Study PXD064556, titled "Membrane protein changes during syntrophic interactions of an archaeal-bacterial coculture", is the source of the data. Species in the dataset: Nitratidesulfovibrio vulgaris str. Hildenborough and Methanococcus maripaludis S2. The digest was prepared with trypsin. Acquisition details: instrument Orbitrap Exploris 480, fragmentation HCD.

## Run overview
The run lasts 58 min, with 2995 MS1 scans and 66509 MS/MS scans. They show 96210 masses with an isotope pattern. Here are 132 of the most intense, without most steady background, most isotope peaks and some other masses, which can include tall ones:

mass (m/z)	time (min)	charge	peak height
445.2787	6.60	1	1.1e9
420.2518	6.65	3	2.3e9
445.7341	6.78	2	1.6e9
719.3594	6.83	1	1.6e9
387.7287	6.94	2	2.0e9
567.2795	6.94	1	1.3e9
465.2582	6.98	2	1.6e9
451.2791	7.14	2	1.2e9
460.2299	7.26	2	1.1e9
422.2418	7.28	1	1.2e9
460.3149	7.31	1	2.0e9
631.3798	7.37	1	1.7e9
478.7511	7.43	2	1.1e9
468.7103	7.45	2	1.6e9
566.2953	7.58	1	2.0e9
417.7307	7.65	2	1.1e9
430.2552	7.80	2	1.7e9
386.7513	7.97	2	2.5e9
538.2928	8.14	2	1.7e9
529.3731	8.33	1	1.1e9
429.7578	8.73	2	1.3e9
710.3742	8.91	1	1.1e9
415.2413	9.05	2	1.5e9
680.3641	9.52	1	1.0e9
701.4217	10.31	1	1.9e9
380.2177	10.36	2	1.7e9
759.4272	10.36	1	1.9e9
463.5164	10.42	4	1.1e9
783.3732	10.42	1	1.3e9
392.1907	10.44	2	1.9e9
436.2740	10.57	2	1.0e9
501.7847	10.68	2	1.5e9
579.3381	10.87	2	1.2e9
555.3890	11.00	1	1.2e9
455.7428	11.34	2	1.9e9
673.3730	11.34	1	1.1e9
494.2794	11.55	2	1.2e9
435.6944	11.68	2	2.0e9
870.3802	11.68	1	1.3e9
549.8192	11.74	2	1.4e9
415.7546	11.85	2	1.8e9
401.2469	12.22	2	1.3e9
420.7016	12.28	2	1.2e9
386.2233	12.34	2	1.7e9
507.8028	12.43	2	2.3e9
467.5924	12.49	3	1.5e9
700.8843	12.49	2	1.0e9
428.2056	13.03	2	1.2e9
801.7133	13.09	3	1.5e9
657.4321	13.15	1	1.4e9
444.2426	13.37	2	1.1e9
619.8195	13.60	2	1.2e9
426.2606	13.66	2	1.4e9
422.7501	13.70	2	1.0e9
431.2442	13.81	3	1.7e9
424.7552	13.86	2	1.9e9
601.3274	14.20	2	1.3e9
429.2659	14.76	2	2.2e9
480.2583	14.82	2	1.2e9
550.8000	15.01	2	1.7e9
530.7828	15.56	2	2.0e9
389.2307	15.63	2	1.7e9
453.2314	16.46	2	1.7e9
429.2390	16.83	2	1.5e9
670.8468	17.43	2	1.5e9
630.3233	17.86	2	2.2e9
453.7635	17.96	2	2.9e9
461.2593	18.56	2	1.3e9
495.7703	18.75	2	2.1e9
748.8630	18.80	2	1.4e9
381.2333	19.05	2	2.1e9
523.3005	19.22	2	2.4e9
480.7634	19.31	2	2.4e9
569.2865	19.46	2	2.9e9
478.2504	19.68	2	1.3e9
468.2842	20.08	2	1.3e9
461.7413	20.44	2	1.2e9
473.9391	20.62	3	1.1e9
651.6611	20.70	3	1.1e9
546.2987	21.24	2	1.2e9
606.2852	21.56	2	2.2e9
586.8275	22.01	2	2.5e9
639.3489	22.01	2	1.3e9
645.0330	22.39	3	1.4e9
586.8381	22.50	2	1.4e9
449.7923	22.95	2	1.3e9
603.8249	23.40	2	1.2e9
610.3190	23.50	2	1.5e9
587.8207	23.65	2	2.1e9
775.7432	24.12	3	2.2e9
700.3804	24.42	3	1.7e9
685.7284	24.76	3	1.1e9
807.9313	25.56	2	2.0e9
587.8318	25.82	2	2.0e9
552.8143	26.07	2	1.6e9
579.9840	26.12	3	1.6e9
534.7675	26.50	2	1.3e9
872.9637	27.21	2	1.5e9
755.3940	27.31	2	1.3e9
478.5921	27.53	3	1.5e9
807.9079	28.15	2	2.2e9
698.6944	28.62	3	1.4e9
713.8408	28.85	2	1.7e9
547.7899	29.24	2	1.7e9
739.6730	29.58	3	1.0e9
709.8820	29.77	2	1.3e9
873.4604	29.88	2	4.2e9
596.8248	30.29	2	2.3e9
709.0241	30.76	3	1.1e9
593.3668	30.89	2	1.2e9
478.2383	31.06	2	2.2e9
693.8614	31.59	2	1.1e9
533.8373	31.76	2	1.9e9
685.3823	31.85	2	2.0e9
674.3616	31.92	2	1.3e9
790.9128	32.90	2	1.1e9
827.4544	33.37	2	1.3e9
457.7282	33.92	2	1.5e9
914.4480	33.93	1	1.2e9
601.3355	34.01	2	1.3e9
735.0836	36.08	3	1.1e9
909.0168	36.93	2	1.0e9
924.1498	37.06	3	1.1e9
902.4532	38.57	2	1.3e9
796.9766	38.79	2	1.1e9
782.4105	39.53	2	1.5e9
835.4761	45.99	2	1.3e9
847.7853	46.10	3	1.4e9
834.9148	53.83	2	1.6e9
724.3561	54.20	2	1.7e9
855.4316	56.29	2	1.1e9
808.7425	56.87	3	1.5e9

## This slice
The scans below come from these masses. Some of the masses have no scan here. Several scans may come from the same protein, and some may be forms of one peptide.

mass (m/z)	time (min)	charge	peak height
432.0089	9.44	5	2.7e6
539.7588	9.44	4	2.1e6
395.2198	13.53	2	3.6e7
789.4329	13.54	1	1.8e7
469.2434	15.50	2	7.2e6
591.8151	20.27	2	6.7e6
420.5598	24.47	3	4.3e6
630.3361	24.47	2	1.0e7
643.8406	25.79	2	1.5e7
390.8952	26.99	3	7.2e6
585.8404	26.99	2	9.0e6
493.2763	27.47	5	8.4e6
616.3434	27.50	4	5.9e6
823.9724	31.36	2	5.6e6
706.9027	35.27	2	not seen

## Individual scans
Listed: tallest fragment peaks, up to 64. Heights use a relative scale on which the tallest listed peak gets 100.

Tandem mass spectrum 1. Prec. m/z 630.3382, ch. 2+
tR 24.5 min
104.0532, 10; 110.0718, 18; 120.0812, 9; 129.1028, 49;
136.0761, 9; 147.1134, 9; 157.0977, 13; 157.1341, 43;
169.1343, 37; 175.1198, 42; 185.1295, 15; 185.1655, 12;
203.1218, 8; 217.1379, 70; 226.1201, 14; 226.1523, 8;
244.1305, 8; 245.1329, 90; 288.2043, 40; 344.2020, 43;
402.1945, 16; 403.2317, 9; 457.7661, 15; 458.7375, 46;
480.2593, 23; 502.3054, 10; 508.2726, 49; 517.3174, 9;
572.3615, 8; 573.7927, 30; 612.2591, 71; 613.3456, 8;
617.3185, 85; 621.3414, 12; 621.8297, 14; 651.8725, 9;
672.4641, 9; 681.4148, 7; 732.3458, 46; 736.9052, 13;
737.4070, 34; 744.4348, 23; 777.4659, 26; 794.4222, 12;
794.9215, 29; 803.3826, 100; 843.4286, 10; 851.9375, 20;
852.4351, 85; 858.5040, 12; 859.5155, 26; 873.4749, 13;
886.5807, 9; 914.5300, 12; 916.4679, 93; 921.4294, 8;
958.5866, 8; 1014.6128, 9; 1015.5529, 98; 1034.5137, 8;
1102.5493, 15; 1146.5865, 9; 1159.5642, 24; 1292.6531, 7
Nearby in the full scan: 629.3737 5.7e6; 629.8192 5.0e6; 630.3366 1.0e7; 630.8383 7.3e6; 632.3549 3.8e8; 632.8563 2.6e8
Proposed peptide: LMVLADHGFTR
Confidence: 99%
Fragment annotation:
  104.0532 immonium M
  110.0718 immonium H
  120.0812 immonium F
  157.1341 int LA-CO
  175.1198 y1+
  185.1295 int LA
  217.1379 a2+
  245.1329 b2+
  344.2020 b3+
  402.1945 y7++
  458.7375 y8++
  480.2593 y4+
  508.2726 y9++
  573.7927 y10++
  617.3185 y5+
  732.3458 y6+
  803.3826 y7+
  916.4679 y8+
  1146.5865 y10+

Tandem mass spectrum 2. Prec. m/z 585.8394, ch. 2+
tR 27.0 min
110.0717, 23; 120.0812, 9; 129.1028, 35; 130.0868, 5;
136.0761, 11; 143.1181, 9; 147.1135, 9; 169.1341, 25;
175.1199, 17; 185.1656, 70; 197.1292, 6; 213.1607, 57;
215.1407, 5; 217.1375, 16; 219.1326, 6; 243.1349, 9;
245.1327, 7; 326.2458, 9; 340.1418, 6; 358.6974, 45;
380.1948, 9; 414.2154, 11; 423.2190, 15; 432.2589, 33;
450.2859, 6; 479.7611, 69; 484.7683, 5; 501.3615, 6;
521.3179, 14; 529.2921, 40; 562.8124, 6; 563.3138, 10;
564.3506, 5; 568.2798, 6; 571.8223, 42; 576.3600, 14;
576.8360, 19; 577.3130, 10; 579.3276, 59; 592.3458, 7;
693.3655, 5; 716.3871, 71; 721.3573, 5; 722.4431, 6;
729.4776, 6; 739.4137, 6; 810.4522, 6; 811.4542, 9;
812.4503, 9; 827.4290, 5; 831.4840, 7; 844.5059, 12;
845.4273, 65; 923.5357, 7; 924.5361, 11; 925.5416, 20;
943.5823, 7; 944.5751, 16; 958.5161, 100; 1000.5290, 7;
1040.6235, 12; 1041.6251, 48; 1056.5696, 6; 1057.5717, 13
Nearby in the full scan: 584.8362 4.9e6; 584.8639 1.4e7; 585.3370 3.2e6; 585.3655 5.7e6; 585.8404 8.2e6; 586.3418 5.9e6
Proposed peptide: LVLEHFGLSR
Confidence: 99%
Fragment annotation:
  110.0717 immonium H
  120.0812 immonium F
  175.1199 y1+
  185.1656 a2+
  213.1607 b2+
  215.1407 int LE-CO
  243.1349 int LE
  326.2458 b3+
  358.6974 y6++
  380.1948 int LEH
  414.2154 y7-H2O++
  423.2190 y7++
  432.2589 y4+
  479.7611 y8++
  529.2921 y9++
  564.3506 a5+
  576.8360 prec-H2O++
  579.3276 y5+
  592.3458 b5+
  716.3871 y6+
  739.4137 b6+
  845.4273 y7+
  958.5161 y8+

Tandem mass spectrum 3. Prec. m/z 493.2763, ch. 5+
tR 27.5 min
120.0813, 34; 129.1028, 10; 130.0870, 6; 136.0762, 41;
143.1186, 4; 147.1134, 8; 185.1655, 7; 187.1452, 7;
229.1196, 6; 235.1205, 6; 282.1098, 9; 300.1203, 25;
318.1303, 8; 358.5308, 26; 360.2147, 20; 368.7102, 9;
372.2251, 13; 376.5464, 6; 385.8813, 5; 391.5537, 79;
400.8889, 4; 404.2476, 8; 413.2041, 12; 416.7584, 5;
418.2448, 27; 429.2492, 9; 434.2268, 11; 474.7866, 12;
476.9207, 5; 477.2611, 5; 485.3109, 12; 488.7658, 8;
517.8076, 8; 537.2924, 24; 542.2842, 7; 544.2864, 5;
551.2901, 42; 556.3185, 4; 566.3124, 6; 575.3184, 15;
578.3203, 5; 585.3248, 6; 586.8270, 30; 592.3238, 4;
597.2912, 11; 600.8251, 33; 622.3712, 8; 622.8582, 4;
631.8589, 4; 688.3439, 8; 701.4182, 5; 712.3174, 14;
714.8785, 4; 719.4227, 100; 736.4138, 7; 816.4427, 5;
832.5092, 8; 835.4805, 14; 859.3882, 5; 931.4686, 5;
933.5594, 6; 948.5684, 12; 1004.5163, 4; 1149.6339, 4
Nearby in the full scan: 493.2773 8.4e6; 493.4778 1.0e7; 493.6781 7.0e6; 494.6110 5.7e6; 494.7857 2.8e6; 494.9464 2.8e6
Proposed peptide: PGTRFEKDGLVIDTTIPHLGPAK
Confidence: 99%
Fragment annotation:
  120.0813 immonium F
  129.1028 y1-H2O+
  130.0870 y1-NH3+
  147.1134 y1+
  229.1196 int ID
  235.1205 int PH
  300.1203 int DTT-H2O
  318.1303 int DTT
  360.2147 y7++
  372.2251 y4+
  400.8889 b11+++
  416.7584 y8++
  476.9207 b13+++
  485.3109 y5+
  517.8076 y10++
  542.2842 b10-H2O++
  544.2864 b15+++
  551.2901 b10++
  566.3124 y11-H2O++
  575.3184 y11++
  600.8251 b11++
  622.3712 y6+
  622.8582 y12-H2O++
  631.8589 y12++
  688.3439 b6+
  714.8785 b13++
  719.4227 y7+
  736.4138 y20+++
  816.4427 b7+
  832.5092 y8+
  931.4686 b8+
  933.5594 y9+
  1149.6339 y11+

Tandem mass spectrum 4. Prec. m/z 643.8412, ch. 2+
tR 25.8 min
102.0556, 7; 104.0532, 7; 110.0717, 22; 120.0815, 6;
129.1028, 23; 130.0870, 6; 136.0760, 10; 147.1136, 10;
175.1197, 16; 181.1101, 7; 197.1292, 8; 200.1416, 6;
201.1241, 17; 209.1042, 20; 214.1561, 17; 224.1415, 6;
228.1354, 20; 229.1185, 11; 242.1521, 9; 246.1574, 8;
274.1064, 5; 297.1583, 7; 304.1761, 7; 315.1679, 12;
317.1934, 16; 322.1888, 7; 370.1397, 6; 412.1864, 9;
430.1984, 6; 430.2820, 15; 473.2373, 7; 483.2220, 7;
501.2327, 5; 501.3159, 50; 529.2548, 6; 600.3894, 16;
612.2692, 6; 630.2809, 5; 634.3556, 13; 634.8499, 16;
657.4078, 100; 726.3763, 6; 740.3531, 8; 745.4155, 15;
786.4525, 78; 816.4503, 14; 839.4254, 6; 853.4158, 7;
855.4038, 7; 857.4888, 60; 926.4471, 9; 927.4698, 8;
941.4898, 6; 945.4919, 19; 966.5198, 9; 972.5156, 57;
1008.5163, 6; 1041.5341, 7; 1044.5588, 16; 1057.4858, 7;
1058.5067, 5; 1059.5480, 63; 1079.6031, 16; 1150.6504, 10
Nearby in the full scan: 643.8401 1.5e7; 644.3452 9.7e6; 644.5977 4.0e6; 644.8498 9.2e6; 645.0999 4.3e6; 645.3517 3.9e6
Proposed peptide: GGLSDAEGVALAAR
Confidence: 99%
Fragment annotation:
  102.0556 immonium E
  175.1197 y1+
  200.1416 a3+
  201.1241 int LS
  228.1354 b3+
  246.1574 y2+
  274.1064 int SDA
  297.1583 b4-H2O+
  315.1679 b4+
  317.1934 y3+
  412.1864 b5-H2O+
  430.1984 b5+
  430.2820 y4+
  473.2373 a6+
  483.2220 b6-H2O+
  501.2327 b6+
  501.3159 y5+
  600.3894 y6+
  612.2692 b7-H2O+
  630.2809 b7+
  657.4078 y7+
  786.4525 y8+
  857.4888 y9+
  972.5156 y10+
  1041.5341 b12+
  1059.5480 y11+
Further peaks fit a co-eluting peptide: HALIIYDDLSK/2 at m/z 644.35, with y1+ 147.1136, b2+ 209.1042, b3+ 322.1888, y6+ 740.3531, y8+ 966.5198, y9+ 1079.6031

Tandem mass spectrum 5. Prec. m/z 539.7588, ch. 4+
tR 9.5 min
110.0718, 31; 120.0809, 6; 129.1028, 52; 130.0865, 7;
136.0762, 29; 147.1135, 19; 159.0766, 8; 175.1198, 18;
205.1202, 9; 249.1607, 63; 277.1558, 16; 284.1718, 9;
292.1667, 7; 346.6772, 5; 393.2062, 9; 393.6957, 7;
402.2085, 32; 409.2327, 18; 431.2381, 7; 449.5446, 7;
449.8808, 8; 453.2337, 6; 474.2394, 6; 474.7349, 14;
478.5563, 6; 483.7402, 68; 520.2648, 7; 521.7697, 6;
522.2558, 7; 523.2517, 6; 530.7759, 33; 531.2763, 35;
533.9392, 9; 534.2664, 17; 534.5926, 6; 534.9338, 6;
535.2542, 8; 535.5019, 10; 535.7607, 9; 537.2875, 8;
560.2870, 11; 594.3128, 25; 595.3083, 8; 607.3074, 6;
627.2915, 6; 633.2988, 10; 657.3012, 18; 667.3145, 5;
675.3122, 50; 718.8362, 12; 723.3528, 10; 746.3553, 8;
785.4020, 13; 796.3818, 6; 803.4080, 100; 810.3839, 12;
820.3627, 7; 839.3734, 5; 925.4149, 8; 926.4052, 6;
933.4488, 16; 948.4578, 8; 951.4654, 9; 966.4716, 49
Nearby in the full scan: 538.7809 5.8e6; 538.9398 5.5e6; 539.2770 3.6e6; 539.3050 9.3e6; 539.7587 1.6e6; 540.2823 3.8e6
Proposed peptide: TGTHSVHGGIFHDSEGGAPHR
Confidence: 99%
Fragment annotation:
  110.0718 immonium H
  120.0809 immonium F
  159.0766 b2+
  175.1198 y1+
  205.1202 y3++
  409.2327 y3+
  449.5446 b13+++
  449.8808 b13+++ M+1
  474.2394 b10++
  478.5563 b14+++
  520.2648 y5-NH3+
  535.2542 prec-H2O++++
  535.5019 prec-NH3++++
  537.2875 y5+
  594.3128 y6+
  607.3074 b12-H2O++
  718.8362 y14++
  723.3528 y7+
  810.3839 y8+
  925.4149 y9+

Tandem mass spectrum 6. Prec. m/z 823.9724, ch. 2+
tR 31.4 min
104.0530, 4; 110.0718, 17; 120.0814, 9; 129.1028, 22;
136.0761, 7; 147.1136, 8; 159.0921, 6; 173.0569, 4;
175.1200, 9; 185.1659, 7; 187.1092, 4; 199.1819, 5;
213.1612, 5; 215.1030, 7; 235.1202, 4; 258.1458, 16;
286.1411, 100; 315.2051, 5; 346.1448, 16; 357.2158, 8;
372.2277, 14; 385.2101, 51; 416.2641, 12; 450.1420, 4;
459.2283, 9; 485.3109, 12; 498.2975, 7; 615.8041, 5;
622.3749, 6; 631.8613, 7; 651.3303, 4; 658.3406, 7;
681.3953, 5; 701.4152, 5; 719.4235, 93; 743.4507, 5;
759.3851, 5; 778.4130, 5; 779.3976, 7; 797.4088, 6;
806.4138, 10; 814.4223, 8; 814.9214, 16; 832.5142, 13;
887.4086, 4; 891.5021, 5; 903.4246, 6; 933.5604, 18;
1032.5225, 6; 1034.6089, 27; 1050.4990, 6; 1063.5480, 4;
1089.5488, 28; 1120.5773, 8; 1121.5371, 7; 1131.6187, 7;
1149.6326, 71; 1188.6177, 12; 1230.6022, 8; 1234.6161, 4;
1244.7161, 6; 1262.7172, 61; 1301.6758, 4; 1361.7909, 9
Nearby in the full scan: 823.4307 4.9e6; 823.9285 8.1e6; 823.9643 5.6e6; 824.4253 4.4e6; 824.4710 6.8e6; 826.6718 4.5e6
Compared with scan 3, the neutral mass is about 815.41 Da lighter. Shared peaks include scan 3's y4+, y5+, y6+, y7+, y8+, y9+, y11+ and y12++.
Proposed peptide: DGLVIDTTIPHLGPAK
Confidence: 90%
Fragment annotation:
  110.0718 immonium H
  129.1028 y1-H2O+
  147.1136 y1+
  173.0569 b2+
  185.1659 int LV-CO
  213.1612 int LV
  235.1202 int PH
  258.1458 a3+
  286.1411 b3+
  315.2051 y3+
  357.2158 a4+
  372.2277 y4+
  385.2101 b4+
  485.3109 y5+
  498.2975 b5+
  622.3749 y6+
  631.8613 y12++
  681.3953 y13++
  719.4235 y7+
  797.4088 b8-H2O+
  832.5142 y8+
  933.5604 y9+
  1034.6089 y10+
  1131.6187 y11-H2O+
  1149.6326 y11+
  1244.7161 y12-H2O+
  1262.7172 y12+
  1361.7909 y13+

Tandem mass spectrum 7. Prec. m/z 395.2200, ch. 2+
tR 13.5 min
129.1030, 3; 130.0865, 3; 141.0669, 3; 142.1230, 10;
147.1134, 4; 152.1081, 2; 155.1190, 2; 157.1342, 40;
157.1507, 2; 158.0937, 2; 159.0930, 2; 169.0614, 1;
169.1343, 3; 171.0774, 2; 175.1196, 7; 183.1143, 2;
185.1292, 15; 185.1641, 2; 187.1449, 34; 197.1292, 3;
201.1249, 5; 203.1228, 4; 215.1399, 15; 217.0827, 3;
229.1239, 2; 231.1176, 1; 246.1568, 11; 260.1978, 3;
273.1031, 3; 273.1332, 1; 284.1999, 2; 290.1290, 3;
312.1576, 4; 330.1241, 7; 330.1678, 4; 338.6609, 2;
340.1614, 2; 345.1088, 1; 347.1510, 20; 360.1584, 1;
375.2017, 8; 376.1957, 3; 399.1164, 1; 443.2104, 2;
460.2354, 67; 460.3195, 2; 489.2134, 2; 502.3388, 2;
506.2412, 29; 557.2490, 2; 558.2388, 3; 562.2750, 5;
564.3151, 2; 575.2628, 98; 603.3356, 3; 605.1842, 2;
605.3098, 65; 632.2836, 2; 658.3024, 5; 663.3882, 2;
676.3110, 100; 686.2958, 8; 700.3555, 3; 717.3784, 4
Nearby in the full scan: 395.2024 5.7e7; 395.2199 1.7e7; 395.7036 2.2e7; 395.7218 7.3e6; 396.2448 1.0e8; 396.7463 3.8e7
Proposed peptide: AIVMEAR
Confidence: 98%
Fragment annotation:
  157.1342 a2+
  158.0937 y1-NH3+
  175.1196 y1+
  185.1292 b2+
  246.1568 y2+
  284.1999 b3+
  360.1584 int VME
  375.2017 y3+
  489.2134 y4-NH3+
  506.2412 y4+
  605.3098 y5+

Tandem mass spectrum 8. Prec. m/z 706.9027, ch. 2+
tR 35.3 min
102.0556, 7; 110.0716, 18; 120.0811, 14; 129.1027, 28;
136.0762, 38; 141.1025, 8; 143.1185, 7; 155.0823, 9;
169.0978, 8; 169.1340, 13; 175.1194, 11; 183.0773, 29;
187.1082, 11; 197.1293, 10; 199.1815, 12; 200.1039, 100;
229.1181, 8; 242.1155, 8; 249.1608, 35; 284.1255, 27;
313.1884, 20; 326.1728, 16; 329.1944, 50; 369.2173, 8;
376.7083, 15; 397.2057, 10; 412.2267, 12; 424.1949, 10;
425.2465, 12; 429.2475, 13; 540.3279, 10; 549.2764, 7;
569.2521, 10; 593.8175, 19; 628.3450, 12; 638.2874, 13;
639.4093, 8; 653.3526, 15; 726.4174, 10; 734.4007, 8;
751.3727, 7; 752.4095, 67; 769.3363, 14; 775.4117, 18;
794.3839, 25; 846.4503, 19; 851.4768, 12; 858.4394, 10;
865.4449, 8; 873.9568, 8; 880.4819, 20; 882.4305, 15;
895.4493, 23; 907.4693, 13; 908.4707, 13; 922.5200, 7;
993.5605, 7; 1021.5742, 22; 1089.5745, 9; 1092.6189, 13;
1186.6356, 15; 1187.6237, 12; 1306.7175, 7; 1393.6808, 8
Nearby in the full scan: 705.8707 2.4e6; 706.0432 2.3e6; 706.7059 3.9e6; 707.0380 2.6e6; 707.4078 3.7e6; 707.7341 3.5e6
Proposed peptide: ILPGSVAFALDPGR
Confidence: 99%
Fragment annotation:
  120.0811 immonium F
  175.1194 y1+
  199.1815 a2+
  329.1944 y3+
  593.8175 y12++
  628.3450 y6+
  775.4117 y7+
  846.4503 y8+
  1089.5745 y11+
  1186.6356 y12+
Further peaks fit a co-eluting peptide: YIPVEVIDVAGLVPDAHKGK/3 at m/z 707.40, with y5+ 540.3279, y7+ 752.4095, y8+ 851.4768, y11+ 1092.6189, y13+ 1306.7175

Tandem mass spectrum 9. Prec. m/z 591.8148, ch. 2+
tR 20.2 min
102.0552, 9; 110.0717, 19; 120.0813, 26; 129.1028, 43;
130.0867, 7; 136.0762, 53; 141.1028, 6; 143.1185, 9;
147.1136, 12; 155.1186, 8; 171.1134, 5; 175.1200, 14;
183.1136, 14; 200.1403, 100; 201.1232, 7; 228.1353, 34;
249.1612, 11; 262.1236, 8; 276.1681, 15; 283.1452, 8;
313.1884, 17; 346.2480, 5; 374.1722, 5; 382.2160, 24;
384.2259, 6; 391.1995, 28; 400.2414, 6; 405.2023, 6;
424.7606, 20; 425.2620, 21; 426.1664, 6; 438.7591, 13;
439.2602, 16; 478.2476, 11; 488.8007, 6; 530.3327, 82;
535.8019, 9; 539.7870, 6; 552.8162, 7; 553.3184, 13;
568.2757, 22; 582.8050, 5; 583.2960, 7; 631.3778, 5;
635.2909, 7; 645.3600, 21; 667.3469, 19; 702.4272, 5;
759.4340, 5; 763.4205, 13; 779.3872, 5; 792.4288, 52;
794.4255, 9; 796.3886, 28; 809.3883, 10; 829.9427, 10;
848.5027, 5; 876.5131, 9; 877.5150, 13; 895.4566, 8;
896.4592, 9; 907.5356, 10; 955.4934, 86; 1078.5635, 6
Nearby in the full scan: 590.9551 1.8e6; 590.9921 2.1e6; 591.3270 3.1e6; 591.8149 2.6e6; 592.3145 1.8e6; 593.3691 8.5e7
Proposed peptide: NLYFDPSKAK
Confidence: 99%
Fragment annotation:
  120.0813 immonium F
  129.1028 y1-H2O+
  130.0867 y1-NH3+
  136.0762 immonium Y
  147.1136 y1+
  200.1403 a2+
  201.1232 y2-NH3+
  228.1353 b2+
  313.1884 int PSK
  346.2480 y3+
  374.1722 b3-NH3+
  384.2259 int PSKA
  391.1995 b3+
  426.1664 int YFD
  478.2476 y8++
  530.3327 y5+
  582.8050 prec-H2O++
  583.2960 prec-NH3++
  635.2909 b5-H2O+
  645.3600 y6+
  792.4288 y7+
  955.4934 y8+

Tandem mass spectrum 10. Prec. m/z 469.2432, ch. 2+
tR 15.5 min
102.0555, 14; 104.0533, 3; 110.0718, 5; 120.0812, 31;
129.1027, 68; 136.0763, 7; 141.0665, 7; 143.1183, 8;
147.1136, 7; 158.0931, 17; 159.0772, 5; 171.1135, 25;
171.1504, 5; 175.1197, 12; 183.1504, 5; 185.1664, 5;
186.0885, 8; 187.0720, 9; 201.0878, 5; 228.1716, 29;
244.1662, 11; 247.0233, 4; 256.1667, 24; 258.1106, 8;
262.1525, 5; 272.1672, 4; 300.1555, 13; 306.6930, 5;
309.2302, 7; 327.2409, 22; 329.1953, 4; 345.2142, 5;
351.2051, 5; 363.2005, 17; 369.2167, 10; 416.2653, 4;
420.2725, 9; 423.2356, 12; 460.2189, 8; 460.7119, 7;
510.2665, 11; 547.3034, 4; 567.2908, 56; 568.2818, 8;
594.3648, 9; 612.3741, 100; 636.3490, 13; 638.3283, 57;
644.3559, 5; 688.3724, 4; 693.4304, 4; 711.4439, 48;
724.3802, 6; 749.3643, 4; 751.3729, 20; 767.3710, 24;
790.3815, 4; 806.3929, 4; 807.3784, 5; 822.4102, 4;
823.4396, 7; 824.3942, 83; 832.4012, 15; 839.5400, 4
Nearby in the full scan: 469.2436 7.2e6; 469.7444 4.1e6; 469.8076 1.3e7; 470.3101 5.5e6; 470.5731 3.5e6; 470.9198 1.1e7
Proposed peptide: LGEAGFTSR
Confidence: 99%
Fragment annotation:
  102.0555 immonium E
  120.0812 immonium F
  143.1183 a2+
  158.0931 y1-NH3+
  171.1135 b2+
  175.1197 y1+
  258.1106 int GEA
  262.1525 y2+
  300.1555 b3+
  363.2005 y3+
  510.2665 y4+
  567.2908 y5+
  638.3283 y6+
  749.3643 y7-H2O+
  767.3710 y7+
  824.3942 y8+
Further peaks fit a co-eluting peptide: VKVPGLTPK/2 at m/z 469.81, with y1+ 147.1136, b2+ 228.1716, y2+ 244.1662, b3+ 327.2409, y3+ 345.2142, y6+ 612.3741, y7+ 711.4439, y8+ 839.5400

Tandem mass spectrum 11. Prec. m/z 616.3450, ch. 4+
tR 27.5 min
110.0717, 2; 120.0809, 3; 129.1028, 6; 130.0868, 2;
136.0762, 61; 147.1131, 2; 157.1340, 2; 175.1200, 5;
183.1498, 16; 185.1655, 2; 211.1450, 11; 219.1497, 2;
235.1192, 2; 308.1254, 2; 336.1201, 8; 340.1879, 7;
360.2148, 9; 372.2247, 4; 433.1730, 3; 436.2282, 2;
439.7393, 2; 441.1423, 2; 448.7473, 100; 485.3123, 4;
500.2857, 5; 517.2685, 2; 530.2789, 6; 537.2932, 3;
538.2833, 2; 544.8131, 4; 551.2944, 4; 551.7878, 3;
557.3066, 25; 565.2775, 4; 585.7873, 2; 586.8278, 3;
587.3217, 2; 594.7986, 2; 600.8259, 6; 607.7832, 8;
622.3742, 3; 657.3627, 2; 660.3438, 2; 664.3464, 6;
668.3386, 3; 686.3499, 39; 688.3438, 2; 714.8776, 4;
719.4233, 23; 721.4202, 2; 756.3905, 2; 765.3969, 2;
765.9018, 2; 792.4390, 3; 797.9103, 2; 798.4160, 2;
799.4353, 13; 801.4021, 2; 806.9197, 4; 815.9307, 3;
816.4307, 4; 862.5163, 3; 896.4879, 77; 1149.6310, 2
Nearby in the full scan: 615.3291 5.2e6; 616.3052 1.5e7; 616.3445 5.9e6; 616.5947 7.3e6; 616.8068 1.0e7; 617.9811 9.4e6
The same neutral mass as scan 3, in a different charge state and at about the same time. Recurring here: that scan's b13++, y1+, y4+, y5+, y6+, y7+, y7++ and y11+.
Proposed peptide: PGTRFEKDGLVIDTTIPHLGPAK
Confidence: 99%
Fragment annotation:
  110.0717 immonium H
  120.0809 immonium F
  129.1028 y1-H2O+
  130.0868 y1-NH3+
  147.1131 y1+
  360.2148 y7++
  372.2247 y4+
  485.3123 y5+
  551.2944 b10++
  600.8259 b11++
  622.3742 y6+
  657.3627 b12++
  660.3438 a6+
  688.3438 b6+
  714.8776 b13++
  719.4233 y7+
  756.3905 b14-H2O++
  765.3969 b14++
  765.9018 b14++ M+1
  798.4160 b7-H2O+
  806.9197 b15-H2O++
  815.9307 b15++
  816.4307 b7+
  1149.6310 y11+
Further peaks fit a co-eluting peptide: DGYPIEGPLDR/2 at m/z 616.31, with y1+ 175.1200, b3+ 336.1201, b4+ 433.1730, y4+ 500.2857, y5+ 557.3066, y6+ 686.3499, y7+ 799.4353, y8+ 896.4879

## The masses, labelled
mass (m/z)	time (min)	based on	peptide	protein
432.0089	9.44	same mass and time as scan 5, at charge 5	TGTHSVHGGIFHDSEGGAPHR	Type I phosphodiesterase/nucleotide pyrophosphatase family protein (Q72FQ8)
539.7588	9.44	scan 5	TGTHSVHGGIFHDSEGGAPHR	Type I phosphodiesterase/nucleotide pyrophosphatase family protein (Q72FQ8)
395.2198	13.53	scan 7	AIVMEAR	pfkA
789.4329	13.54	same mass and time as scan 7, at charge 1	AIVMEAR	pfkA
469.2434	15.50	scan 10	LGEAGFTSR	Type I phosphodiesterase/nucleotide pyrophosphatase family protein (Q72FQ8)
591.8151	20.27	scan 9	NLYFDPSKAK	pfkA
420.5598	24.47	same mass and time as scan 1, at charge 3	LMVLADHGFTR	Type I phosphodiesterase/nucleotide pyrophosphatase family protein (Q72FQ8)
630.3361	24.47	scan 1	LMVLADHGFTR	Type I phosphodiesterase/nucleotide pyrophosphatase family protein (Q72FQ8)
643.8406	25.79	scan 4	GGLSDAEGVALAAR	Type I phosphodiesterase/nucleotide pyrophosphatase family protein (Q72FQ8)
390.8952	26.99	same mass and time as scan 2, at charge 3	LVLEHFGLSR	Type I phosphodiesterase/nucleotide pyrophosphatase family protein (Q72FQ8)
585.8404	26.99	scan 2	LVLEHFGLSR	Type I phosphodiesterase/nucleotide pyrophosphatase family protein (Q72FQ8)
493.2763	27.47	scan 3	PGTRFEKDGLVIDTTIPHLGPAK	pfkA
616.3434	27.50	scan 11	PGTRFEKDGLVIDTTIPHLGPAK	pfkA
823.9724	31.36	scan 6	DGLVIDTTIPHLGPAK	pfkA
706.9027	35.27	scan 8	ILPGSVAFALDPGR	Type I phosphodiesterase/nucleotide pyrophosphatase family protein (Q72FQ8)

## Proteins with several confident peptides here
- Scans 1, 2, 4, 5, 8 and 10: 6 peptides of Type I phosphodiesterase/nucleotide pyrophosphatase family protein (DVU_0155, Q72FQ8, Nitratidesulfovibrio vulgaris). These scans cover residues 102-110, 253-263, 300-313, 325-338, 401-421 and 428-437 of its 462 residues.
- Scans 3, 6, 7, 9 and 11: 4 peptides of ATP-dependent 6-phosphofructokinase (pfkA, Q72AD6, Nitratidesulfovibrio vulgaris). These scans cover residues 2-24, 69-78 and 97-103 of its 444 residues.